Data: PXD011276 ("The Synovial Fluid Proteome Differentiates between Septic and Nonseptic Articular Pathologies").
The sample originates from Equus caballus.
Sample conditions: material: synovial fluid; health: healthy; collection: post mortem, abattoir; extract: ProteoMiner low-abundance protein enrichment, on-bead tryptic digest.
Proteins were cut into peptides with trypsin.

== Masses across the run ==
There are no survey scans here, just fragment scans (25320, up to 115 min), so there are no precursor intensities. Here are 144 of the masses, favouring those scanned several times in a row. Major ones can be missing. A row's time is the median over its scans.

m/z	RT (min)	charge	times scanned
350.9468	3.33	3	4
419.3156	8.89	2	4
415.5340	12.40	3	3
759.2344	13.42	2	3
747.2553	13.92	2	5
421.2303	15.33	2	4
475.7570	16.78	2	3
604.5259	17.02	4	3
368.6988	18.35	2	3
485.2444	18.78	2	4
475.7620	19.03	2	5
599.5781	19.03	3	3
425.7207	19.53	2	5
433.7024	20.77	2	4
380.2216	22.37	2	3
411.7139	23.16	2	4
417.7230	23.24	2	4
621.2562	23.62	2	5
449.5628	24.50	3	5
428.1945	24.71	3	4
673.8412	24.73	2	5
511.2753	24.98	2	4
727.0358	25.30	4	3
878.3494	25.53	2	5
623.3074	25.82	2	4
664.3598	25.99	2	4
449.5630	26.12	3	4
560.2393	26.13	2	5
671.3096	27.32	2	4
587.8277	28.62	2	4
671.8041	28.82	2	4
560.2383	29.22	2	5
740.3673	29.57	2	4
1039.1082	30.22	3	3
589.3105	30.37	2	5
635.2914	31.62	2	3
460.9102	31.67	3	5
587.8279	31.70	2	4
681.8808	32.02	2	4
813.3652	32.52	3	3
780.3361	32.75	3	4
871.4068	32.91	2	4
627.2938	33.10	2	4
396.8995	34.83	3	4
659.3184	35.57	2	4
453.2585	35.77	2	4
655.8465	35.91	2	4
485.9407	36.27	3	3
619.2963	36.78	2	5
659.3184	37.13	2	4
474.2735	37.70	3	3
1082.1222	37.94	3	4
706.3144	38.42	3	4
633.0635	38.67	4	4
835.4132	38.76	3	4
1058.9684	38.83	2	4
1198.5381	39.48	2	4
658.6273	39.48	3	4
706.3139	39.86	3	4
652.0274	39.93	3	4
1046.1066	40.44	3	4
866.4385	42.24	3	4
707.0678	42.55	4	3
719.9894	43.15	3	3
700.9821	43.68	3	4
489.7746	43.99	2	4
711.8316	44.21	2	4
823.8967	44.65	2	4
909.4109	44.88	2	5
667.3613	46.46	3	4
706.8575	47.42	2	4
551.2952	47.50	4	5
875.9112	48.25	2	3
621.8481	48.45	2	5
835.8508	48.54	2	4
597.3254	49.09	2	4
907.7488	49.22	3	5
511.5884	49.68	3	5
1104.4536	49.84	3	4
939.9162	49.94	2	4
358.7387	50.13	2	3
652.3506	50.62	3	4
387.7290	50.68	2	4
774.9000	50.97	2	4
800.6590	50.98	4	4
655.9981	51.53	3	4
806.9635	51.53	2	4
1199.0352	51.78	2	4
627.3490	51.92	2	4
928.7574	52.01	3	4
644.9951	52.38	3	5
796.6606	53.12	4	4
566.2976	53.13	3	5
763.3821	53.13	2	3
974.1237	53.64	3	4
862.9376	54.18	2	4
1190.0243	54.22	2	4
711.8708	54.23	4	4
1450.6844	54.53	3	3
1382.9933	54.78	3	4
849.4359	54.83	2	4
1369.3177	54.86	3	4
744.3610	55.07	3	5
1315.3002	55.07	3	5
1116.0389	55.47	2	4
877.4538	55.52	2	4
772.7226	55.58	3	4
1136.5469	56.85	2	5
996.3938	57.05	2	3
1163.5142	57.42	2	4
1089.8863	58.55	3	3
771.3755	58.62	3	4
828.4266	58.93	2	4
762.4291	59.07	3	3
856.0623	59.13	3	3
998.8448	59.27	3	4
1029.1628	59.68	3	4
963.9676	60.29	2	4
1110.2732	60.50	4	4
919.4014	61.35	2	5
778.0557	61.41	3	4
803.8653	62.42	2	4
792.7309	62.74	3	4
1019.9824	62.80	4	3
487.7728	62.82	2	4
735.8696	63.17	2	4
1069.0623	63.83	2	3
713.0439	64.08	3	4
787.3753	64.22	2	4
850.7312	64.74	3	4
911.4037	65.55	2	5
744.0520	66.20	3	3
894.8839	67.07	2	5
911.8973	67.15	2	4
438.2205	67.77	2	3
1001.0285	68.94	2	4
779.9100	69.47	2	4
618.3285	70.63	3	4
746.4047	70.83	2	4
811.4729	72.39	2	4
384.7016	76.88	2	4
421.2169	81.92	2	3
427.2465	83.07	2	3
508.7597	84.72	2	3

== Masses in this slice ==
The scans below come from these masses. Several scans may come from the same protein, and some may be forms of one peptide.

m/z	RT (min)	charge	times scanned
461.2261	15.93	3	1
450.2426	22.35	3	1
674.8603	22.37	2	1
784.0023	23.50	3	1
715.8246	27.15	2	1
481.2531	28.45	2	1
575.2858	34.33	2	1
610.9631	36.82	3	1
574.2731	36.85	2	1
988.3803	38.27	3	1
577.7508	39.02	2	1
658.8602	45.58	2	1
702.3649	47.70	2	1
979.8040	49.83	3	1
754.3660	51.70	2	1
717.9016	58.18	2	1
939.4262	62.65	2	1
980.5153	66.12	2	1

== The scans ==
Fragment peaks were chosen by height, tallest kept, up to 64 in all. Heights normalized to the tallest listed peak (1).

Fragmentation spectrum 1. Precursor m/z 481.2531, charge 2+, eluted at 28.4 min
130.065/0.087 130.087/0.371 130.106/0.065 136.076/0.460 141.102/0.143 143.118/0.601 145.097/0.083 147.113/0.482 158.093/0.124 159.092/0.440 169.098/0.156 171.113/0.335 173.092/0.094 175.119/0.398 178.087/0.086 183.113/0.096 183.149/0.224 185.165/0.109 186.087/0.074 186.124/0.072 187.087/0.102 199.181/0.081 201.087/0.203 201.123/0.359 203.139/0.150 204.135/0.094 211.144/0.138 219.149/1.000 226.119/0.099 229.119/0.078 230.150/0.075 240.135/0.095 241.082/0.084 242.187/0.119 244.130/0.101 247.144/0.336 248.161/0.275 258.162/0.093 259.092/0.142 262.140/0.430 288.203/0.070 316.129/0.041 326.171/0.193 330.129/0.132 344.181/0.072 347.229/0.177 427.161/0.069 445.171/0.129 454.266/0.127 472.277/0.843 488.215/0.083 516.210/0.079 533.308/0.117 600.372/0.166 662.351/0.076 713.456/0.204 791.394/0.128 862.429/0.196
Leading candidate: VAEEWVTK
Match probability: 99%
Source protein: N-acetylneuraminate lyase (NPL, A0A3Q2HF67)
Peak assignments:
130.087  y1-NH3
143.118  a2
147.113  y1
159.092  imm W
171.113  b2
230.150  y2-H2O
248.161  y2
330.129  int. AEE
347.229  y3
427.161  int. EEW-H2O
445.171  int. EEW
516.210  int. AEEW
533.308  y4
662.351  y5
791.394  y6
862.429  y7

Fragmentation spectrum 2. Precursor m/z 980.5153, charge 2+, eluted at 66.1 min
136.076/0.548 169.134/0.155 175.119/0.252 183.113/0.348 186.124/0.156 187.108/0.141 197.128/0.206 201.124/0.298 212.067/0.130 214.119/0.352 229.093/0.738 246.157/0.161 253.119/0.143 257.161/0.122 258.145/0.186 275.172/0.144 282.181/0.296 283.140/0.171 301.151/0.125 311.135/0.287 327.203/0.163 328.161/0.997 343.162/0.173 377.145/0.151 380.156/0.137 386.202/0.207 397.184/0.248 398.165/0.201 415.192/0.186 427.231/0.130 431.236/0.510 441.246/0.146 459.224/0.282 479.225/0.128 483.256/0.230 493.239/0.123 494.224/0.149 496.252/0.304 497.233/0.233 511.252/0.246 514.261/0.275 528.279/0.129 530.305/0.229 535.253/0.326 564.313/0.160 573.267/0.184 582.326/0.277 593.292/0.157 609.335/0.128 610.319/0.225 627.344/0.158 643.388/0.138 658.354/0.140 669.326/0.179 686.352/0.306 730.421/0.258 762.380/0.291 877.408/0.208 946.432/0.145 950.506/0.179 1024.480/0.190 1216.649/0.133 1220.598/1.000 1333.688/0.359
Leading candidate: ISVNNVLPVFDNLMEQK
Match probability: 99%
Source protein: Cathepsin D (CTSD, A0A3Q2KW49)
Peak assignments:
183.113  b2-H2O
201.124  b2
257.161  y2-H2O
258.145  y2-NH3
275.172  y2
282.181  b3-H2O
283.140  int. SVN-H2O
301.151  int. SVN
327.203  int. NVL
328.161  int. VNN
343.162  int. DNL
377.145  int. FDN
386.202  y3-H2O
415.192  int. SVNN
427.231  int. VNNV
441.246  int. NNVL
459.224  int. PVFD
511.252  b5-NH3
528.279  b5
535.253  y4
573.267  int. PVFDN
609.335  b6-H2O
610.319  b6-NH3
627.344  b6
686.352  int. PVFDNL
762.380  y6
877.408  y7
1024.480  y8
1220.598  y10
1333.688  y11

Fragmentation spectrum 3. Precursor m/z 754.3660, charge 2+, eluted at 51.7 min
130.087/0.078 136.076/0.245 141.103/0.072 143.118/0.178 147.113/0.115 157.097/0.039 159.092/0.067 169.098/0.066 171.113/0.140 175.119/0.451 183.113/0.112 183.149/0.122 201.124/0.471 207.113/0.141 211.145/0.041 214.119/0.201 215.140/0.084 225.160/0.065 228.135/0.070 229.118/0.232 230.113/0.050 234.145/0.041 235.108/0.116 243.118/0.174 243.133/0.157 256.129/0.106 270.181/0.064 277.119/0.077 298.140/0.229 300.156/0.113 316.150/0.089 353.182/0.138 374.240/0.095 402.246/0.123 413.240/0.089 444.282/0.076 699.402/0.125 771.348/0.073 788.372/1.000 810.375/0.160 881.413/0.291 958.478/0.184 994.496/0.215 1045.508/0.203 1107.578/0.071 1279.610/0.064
Leading candidate: DLSFSGIPC[Carbamidomethyl]EGGLR
Match probability: 99%
Source protein: TBC1 domain family member 13 (TBC1D13, F7BYC2)
Peak assignments:
143.118  int. GI-CO
171.113  int. GI
175.119  y1
183.149  int. IP-CO
201.124  a2
207.113  int. SF-CO
211.145  int. IP
228.135  int. GGL
229.118  b2
235.108  int. SF
298.140  b3-H2O
316.150  b3
402.246  y4
771.348  y7-NH3
788.372  y7
958.478  y9
1045.508  y10
1279.610  y12

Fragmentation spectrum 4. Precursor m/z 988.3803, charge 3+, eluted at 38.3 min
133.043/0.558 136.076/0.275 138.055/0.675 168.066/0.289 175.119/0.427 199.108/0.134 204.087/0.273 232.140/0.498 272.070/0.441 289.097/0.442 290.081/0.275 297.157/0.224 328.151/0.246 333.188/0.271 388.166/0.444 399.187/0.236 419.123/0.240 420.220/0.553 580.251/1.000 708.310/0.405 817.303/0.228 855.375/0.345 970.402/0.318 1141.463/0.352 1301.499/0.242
Leading candidate: QC[Carbamidomethyl]VPTEAC[Carbamidomethyl]EEVEDDC[Carbamidomethyl]GNDFQC[Carbamidomethyl]STGR
Match probability: 75%
Alternatives: something unlisted (25%)
Peak assignments:
133.043  imm C(cam)
175.119  y1
199.108  int. PT
232.140  y2
272.070  b2-NH3
289.097  b2
290.081  int. C[Carbamidomethyl]E
328.151  int. PTE
333.188  y3
388.166  b3
399.187  int. PTEA
419.123  int. C[Carbamidomethyl]EE
420.220  y4
580.251  y5
708.310  y6
855.375  y7
970.402  y8
1141.463  y10
1301.499  y11

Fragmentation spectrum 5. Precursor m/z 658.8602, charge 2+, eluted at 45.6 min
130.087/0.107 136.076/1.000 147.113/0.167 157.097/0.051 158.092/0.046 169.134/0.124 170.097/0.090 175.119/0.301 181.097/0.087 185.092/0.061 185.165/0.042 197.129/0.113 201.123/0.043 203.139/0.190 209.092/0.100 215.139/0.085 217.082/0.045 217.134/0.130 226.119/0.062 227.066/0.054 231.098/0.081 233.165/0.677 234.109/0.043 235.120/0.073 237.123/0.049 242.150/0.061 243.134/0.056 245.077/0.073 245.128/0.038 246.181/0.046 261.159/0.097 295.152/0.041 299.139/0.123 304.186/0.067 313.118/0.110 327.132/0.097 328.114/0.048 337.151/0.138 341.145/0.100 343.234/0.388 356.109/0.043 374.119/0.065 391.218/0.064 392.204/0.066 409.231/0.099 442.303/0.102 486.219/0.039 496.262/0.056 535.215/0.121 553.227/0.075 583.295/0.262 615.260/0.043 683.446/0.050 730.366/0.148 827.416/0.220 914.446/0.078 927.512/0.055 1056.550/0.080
Leading candidate: FIEDELQVPVK
Match probability: 99%
Source protein: Adenylosuccinate synthetase isozyme 2 (ADSS2, A0A3Q2KNI6)
Peak assignments:
130.087  y1-NH3
147.113  y1
233.165  a2
246.181  y2
261.159  b2
343.234  y3
356.109  int. EDE-H2O
374.119  int. EDE
442.303  y4
486.219  int. DELQ
683.446  y6
927.512  y8
1056.550  y9
Likely also present: EPQDTYYYSPFSSPHR (3+, m/z 658.63): y1 175.119, y3 409.231, y4 496.262, y5 583.295, y6 730.366, y7 827.416, y8 914.446

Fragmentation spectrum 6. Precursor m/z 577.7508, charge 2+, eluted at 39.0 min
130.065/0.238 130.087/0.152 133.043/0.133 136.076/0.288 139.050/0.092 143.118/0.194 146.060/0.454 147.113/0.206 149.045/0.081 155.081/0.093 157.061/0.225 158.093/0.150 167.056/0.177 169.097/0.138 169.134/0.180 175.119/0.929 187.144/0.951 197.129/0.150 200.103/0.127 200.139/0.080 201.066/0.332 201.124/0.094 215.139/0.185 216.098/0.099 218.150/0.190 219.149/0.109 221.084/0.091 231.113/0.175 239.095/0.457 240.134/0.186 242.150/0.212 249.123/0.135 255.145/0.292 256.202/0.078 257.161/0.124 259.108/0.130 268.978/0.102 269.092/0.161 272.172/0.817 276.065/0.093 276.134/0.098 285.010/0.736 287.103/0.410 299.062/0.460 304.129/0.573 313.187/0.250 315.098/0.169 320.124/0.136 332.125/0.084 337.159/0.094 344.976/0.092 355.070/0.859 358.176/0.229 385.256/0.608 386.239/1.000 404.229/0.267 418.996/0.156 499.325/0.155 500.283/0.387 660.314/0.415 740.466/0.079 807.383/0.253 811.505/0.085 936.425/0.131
Leading candidate: no confident match

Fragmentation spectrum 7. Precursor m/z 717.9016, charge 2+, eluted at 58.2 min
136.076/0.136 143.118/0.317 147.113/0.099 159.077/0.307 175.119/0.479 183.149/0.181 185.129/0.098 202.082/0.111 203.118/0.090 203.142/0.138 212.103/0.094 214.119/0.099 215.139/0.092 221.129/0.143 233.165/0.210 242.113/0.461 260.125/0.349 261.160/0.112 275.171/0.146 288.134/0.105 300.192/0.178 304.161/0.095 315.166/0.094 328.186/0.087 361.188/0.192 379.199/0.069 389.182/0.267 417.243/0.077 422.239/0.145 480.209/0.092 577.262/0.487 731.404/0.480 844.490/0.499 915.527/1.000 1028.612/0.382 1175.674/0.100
Leading candidate: TGTFIALSNILER
Match probability: 99%
Source protein: Receptor-type tyrosine-protein phosphatase (PTPRE, A0A9L0TBE6)
Peak assignments:
159.077  b2
175.119  y1
185.129  int. IA
202.082  int. SN
233.165  int. FI-CO
242.113  b3-H2O
260.125  b3
261.160  int. FI
304.161  y2
315.166  int. LSN
389.182  b4-H2O
417.243  y3
731.404  y6
844.490  y7
915.527  y8
1028.612  y9
1175.674  y10

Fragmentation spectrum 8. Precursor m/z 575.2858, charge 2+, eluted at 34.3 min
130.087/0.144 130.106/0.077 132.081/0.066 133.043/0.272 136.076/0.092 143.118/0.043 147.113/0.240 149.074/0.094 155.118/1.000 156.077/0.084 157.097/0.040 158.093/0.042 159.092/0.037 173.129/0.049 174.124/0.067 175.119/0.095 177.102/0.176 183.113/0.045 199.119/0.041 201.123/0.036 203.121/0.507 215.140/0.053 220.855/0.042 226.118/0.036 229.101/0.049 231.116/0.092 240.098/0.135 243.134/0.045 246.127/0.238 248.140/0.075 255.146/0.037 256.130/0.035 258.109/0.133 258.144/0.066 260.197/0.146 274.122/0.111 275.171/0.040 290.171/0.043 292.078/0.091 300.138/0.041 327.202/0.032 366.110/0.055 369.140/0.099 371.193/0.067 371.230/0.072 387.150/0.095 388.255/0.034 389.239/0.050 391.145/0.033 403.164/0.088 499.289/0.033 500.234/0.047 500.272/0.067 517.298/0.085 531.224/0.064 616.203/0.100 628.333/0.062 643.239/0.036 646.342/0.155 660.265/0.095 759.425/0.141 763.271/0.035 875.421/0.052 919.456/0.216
Leading candidate: VMC[Carbamidomethyl]IEQEIK
Match probability: 99%
Source protein: Signal transducer and activator of transcription (STAT1, A0A9L0RQS9)
Peak assignments:
130.087  y1-NH3
133.043  imm C(cam)
147.113  y1
203.121  a2
231.116  b2
260.197  y2
369.140  int. EQE-H2O
371.193  int. IEQ
371.230  y3-H2O
387.150  int. EQE
389.239  y3
391.145  b3
403.164  int. C[Carbamidomethyl]IE
499.289  y4-H2O
500.234  int. IEQE
500.272  y4-NH3
517.298  y4
531.224  int. C[Carbamidomethyl]IEQ
628.333  y5-H2O
646.342  y5
759.425  y6
919.456  y7

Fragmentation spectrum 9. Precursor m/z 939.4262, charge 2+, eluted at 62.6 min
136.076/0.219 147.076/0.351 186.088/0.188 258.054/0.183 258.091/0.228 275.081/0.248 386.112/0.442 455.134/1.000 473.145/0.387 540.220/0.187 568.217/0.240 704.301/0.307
Leading candidate: C[Pyro-carbamidomethyl]GGQSISVTSITPC[Carbamidomethyl]AAGTQ
Match probability: 40%
Alternatives: something unlisted (60%)
Source protein: Complement component C7 (C7, A0A9L0TLN0), if the peptide is right
Peak assignments:
147.076  y1
186.088  int. GQ
258.054  b3
258.091  int. PC[Carbamidomethyl]
386.112  b4
455.134  b5-H2O
473.145  b5
568.217  b6-H2O
704.301  y7

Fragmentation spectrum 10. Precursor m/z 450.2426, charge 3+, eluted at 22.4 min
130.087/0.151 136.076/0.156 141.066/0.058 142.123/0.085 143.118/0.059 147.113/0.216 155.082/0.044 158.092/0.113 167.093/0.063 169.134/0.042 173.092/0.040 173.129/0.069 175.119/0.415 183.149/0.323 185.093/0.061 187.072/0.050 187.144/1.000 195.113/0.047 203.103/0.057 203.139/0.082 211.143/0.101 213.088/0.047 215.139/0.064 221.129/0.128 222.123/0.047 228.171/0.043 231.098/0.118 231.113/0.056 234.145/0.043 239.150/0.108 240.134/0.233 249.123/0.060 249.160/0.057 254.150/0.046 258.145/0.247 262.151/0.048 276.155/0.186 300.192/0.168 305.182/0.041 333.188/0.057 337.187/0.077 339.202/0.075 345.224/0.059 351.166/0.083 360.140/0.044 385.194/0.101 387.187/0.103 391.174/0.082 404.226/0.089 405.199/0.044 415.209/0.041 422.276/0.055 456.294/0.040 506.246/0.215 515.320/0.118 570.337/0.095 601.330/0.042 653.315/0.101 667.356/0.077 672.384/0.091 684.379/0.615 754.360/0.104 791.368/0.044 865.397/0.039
Leading candidate: QKPIQTFTEEK
Match probability: 99%
Source protein: Tropomodulin 3 (TMOD3, F6PZY1)
Peak assignments:
130.087  y1-NH3
147.113  y1
203.103  y3++
239.150  b2-H2O
240.134  b2-NH3
258.145  y2-H2O
276.155  y2
337.187  b3-NH3
339.202  int. PIQ
360.140  int. TEE
387.187  y3-H2O
405.199  y3
506.246  y4
653.315  y5
754.360  y6
865.397  y7-NH3

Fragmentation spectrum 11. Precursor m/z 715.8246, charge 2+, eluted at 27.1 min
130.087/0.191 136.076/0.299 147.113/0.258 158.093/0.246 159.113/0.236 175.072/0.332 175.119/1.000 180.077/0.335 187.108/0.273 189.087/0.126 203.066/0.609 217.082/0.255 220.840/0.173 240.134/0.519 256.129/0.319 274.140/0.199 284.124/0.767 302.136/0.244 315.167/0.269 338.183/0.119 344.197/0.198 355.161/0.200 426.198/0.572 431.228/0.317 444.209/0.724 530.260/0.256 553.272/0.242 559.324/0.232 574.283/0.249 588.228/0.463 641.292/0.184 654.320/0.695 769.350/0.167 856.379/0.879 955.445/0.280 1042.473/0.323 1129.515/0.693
Leading candidate: DSVSSVSDTSQYR
Match probability: 99%
Source protein: Epidermal growth factor receptor kinase substrate 8 (EPS8, A0A3Q2GVM3)
Peak assignments:
136.076  imm Y
158.093  y1-NH3
159.113  int. SV-CO
175.072  a2
175.119  y1
187.108  int. SV
189.087  int. TS
203.066  b2
217.082  int. DT
274.140  a3
284.124  b3-H2O
302.136  b3
338.183  y2
553.272  y4
654.320  y5
769.350  y6
856.379  y7
955.445  y8
1042.473  y9
1129.515  y10

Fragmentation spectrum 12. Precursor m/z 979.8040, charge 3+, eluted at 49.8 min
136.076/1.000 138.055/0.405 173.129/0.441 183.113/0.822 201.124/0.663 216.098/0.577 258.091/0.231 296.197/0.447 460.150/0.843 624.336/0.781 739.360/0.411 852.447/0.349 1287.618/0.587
Leading candidate: VTLSQLDGTPC[Carbamidomethyl]SDYINASYIDGYKEK
Match probability: 60%
Alternatives: something unlisted (40%)
Source protein: Receptor-type tyrosine-protein phosphatase (PTPRE, A0A9L0TBE6), if the peptide is right
Peak assignments:
136.076  imm Y
173.129  a2
183.113  b2-H2O
201.124  b2
216.098  int. SQ
258.091  int. PC[Carbamidomethyl]
296.197  b3-H2O
460.150  int. PC[Carbamidomethyl]SD
624.336  y5
739.360  y6
852.447  y7
1287.618  y11

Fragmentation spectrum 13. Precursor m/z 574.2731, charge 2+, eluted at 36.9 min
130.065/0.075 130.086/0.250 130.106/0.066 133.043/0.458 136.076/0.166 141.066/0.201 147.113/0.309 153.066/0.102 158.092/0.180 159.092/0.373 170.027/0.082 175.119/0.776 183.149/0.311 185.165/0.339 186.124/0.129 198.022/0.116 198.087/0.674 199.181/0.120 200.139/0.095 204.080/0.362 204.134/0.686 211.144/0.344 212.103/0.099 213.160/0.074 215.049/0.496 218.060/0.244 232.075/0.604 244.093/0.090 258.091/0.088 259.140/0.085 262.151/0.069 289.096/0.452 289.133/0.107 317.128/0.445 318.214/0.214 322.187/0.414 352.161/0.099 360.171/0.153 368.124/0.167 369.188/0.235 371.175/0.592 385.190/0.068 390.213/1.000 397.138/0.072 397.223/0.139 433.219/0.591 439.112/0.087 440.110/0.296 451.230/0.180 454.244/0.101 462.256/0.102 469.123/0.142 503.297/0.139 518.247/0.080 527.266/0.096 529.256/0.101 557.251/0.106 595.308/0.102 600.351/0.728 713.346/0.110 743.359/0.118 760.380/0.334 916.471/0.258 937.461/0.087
Leading candidate: AC[Carbamidomethyl]GVC[Carbamidomethyl]PLWGK
Match probability: 99%
Source protein: Complement component C7 (C7, A0A9L0TLN0)
Peak assignments:
130.086  y1-NH3
133.043  imm C(cam)
147.113  y1
159.092  imm W
186.124  y2-H2O
204.080  a2
204.134  y2
232.075  b2
289.096  b3
317.128  int. C[Carbamidomethyl]GV
371.175  int. C[Carbamidomethyl]PL
390.213  y3
397.223  int. PLW
454.244  int. PLWG
503.297  y4
557.251  int. C[Carbamidomethyl]PLW
600.351  y5
743.359  y6-NH3
760.380  y6
916.471  y8

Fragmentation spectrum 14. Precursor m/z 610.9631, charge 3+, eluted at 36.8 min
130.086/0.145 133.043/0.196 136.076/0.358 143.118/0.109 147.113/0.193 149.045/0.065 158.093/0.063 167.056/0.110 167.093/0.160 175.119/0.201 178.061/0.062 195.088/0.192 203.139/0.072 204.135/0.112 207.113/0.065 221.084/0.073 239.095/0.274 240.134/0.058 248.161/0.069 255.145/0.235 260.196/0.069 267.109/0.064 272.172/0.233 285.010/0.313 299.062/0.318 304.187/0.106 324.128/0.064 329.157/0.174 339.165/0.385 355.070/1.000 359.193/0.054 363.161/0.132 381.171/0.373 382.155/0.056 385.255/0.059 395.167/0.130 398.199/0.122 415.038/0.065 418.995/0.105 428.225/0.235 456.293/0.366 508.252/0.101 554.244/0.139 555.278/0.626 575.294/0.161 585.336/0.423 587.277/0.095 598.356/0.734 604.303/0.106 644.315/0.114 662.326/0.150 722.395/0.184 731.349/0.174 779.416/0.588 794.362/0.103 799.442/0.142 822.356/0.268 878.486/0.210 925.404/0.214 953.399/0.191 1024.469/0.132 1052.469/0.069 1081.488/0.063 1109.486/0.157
Leading candidate: RGDVFSC[Carbamidomethyl]MVGHEALPR
Match probability: 99%
Source protein: Ig-like domain-containing protein (H9GZV1)
Peak assignments:
133.043  imm C(cam)
158.093  y1-NH3
175.119  y1
255.145  y2-NH3
272.172  y2
324.128  int. GHE
329.157  b3
385.255  y3
395.167  int. GHEA
428.225  b4
456.293  y4
575.294  b5
585.336  y5
644.315  b6-H2O
662.326  b6
722.395  y6
779.416  y7
794.362  a7
822.356  b7
878.486  y8
925.404  a8
953.399  b8
1024.469  a9
1052.469  b9
1081.488  a10
1109.486  b10

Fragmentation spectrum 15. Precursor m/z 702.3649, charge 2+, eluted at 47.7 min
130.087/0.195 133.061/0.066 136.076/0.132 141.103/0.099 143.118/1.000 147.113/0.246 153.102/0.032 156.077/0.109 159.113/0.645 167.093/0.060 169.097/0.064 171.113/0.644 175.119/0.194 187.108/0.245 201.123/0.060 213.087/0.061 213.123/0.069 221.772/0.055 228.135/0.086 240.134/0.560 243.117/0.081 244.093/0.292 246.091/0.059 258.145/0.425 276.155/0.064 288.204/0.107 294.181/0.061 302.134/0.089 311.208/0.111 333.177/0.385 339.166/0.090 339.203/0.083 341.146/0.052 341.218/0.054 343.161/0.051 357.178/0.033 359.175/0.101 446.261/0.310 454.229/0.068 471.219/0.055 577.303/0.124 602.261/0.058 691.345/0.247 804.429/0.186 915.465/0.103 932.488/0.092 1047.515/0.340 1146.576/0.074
Leading candidate: GLSVDQLNMLGEK
Match probability: 99%
Source protein: Signal transducer and activator of transcription (STAT1, A0A9L0RQS9)
Peak assignments:
130.087  y1-NH3
143.118  a2
147.113  y1
153.102  b2-H2O
159.113  int. SV-CO
169.097  int. SV-H2O
171.113  b2
187.108  int. SV
201.123  int. LS
228.135  int. LN
240.134  b3-H2O
244.093  int. DQ
246.091  int. NM
258.145  b3
276.155  y2
302.134  int. SVD
333.177  y3
339.203  b4-H2O
343.161  int. VDQ
357.178  int. DQL
359.175  int. LNM
446.261  y4
454.229  b5-H2O
471.219  int. DQLN
577.303  y5
691.345  y6
804.429  y7
915.465  y8-NH3
932.488  y8
1047.515  y9
1146.576  y10

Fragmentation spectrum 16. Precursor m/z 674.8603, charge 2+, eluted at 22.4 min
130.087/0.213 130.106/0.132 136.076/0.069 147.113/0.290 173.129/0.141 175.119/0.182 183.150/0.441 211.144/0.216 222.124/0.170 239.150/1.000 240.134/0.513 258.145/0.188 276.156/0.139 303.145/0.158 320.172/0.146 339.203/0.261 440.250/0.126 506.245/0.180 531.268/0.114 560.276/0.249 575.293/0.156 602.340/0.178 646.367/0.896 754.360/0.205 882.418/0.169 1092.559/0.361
Same neutral mass as scan 10, in a different charge state and at about the same time. Recurring here: scan 10's y1, y2, y4 and y6.
Leading candidate: QKPIQTFTEEK
Match probability: 99%
Source protein: Tropomodulin 3 (TMOD3, F6PZY1)
Peak assignments:
130.087  y1-NH3
147.113  y1
183.150  int. PI-CO
211.144  int. PI
239.150  b2-H2O
240.134  b2-NH3
258.145  y2-H2O
276.156  y2
339.203  int. PIQ
440.250  int. PIQT
506.245  y4
754.360  y6
882.418  y7
1092.559  y9

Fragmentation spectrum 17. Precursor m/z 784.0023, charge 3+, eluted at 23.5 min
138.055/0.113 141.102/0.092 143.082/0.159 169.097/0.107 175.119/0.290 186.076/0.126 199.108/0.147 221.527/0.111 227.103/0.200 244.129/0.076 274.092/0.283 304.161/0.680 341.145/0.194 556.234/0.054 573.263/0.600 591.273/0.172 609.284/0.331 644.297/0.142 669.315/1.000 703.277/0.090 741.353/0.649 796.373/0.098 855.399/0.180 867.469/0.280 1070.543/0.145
Leading candidate: AATGEDYKADC[Carbamidomethyl]SPENPAPGDER
Match probability: 90%
Source protein: Tryptophan--tRNA ligase, cytoplasmic (WARS1, A0A9L0R368)
Peak assignments:
141.102  int. PA-CO
143.082  b2
169.097  int. PA
175.119  y1
199.108  int. PE-CO
227.103  int. PE
244.129  b3
304.161  y2
341.145  int. PEN
556.234  y5-NH3
573.263  y5
644.297  y6
741.353  y7
855.399  y8

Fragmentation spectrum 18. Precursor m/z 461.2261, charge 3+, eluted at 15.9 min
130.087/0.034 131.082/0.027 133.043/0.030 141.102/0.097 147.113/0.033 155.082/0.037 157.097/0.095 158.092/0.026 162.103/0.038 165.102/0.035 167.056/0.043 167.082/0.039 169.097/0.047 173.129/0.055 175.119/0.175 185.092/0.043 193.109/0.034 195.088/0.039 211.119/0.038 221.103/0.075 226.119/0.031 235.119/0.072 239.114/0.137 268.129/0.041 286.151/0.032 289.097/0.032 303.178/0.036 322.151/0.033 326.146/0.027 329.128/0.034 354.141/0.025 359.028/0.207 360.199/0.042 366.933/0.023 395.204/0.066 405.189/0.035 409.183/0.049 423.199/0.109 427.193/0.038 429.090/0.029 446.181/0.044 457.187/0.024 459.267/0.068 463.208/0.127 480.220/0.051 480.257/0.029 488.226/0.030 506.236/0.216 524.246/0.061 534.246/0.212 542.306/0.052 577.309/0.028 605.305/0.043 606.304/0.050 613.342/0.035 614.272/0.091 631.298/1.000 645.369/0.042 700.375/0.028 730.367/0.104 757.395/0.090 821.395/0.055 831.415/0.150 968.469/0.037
Leading candidate: GAPSTHTVPAC[Carbamidomethyl]QR
Match probability: 99%
Source protein: Complement component C7 (C7, A0A9L0TLN0)
Peak assignments:
133.043  imm C(cam)
141.102  int. AP-CO
158.092  y1-NH3
167.082  int. PS-H2O
169.097  int. AP
175.119  y1
185.092  int. PS
211.119  int. TH-CO
221.103  int. TH-H2O
226.119  b3
239.114  int. TH
286.151  y2-NH3
289.097  int. C[Carbamidomethyl]Q
303.178  y2
326.146  int. STH
329.128  int. PAC[Carbamidomethyl]
423.199  int. PSTH
427.193  int. STHT
446.181  y3-NH3
457.187  int. PAC[Carbamidomethyl]Q
463.208  y3
524.246  int. PSTHT
534.246  y4
614.272  y5-NH3
631.298  y5
730.367  y6
831.415  y7
968.469  y8
Likely also present: VGSAM[Oxidation]VNAR (2+, m/z 460.74): b2 157.097, y3 360.199, y4 459.267, y5 606.304, y8 821.395

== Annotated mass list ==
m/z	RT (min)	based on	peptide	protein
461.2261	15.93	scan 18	GAPSTHTVPAC[Carbamidomethyl]QR	Complement component C7 (A0A9L0TLN0)
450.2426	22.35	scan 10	QKPIQTFTEEK	TMOD3
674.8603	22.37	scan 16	QKPIQTFTEEK	TMOD3
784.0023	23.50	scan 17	AATGEDYKADC[Carbamidomethyl]SPENPAPGDER	WARS1
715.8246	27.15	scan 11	DSVSSVSDTSQYR	EPS8
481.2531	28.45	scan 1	VAEEWVTK	NPL
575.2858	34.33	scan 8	VMC[Carbamidomethyl]IEQEIK	STAT1
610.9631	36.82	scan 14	RGDVFSC[Carbamidomethyl]MVGHEALPR	Ig-like domain-containing protein (H9GZV1)
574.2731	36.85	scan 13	AC[Carbamidomethyl]GVC[Carbamidomethyl]PLWGK	Complement component C7 (A0A9L0TLN0)
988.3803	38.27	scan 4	QC[Carbamidomethyl]VPTEAC[Carbamidomethyl]EEVEDDC[Carbamidomethyl]GNDFQC[Carbamidomethyl]STGR (uncertain)	-
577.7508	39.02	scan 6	not assigned	-
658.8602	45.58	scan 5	FIEDELQVPVK	ADSS2
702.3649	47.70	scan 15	GLSVDQLNMLGEK	STAT1
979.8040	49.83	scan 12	VTLSQLDGTPC[Carbamidomethyl]SDYINASYIDGYKEK (uncertain)	PTPRE, if the peptide is right
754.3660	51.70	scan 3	DLSFSGIPC[Carbamidomethyl]EGGLR	TBC1D13
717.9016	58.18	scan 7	TGTFIALSNILER	PTPRE
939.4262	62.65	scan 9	C[Pyro-carbamidomethyl]GGQSISVTSITPC[Carbamidomethyl]AAGTQ (only a guess)	Complement component C7 (A0A9L0TLN0), if the peptide is right
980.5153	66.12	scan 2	ISVNNVLPVFDNLMEQK	CTSD

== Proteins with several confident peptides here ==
- Scans 8 and 15: 2 peptides of Signal transducer and activator of transcription (STAT1, A0A9L0RQS9). These scans cover residues 153-161 and 537-549 of its 773 residues.
- Scans 13 and 18: 2 peptides of Complement component C7 (C7, A0A9L0TLN0). These scans cover residues 905-917 and 985-994 of its 1056 residues. Scan 9 may belong here too.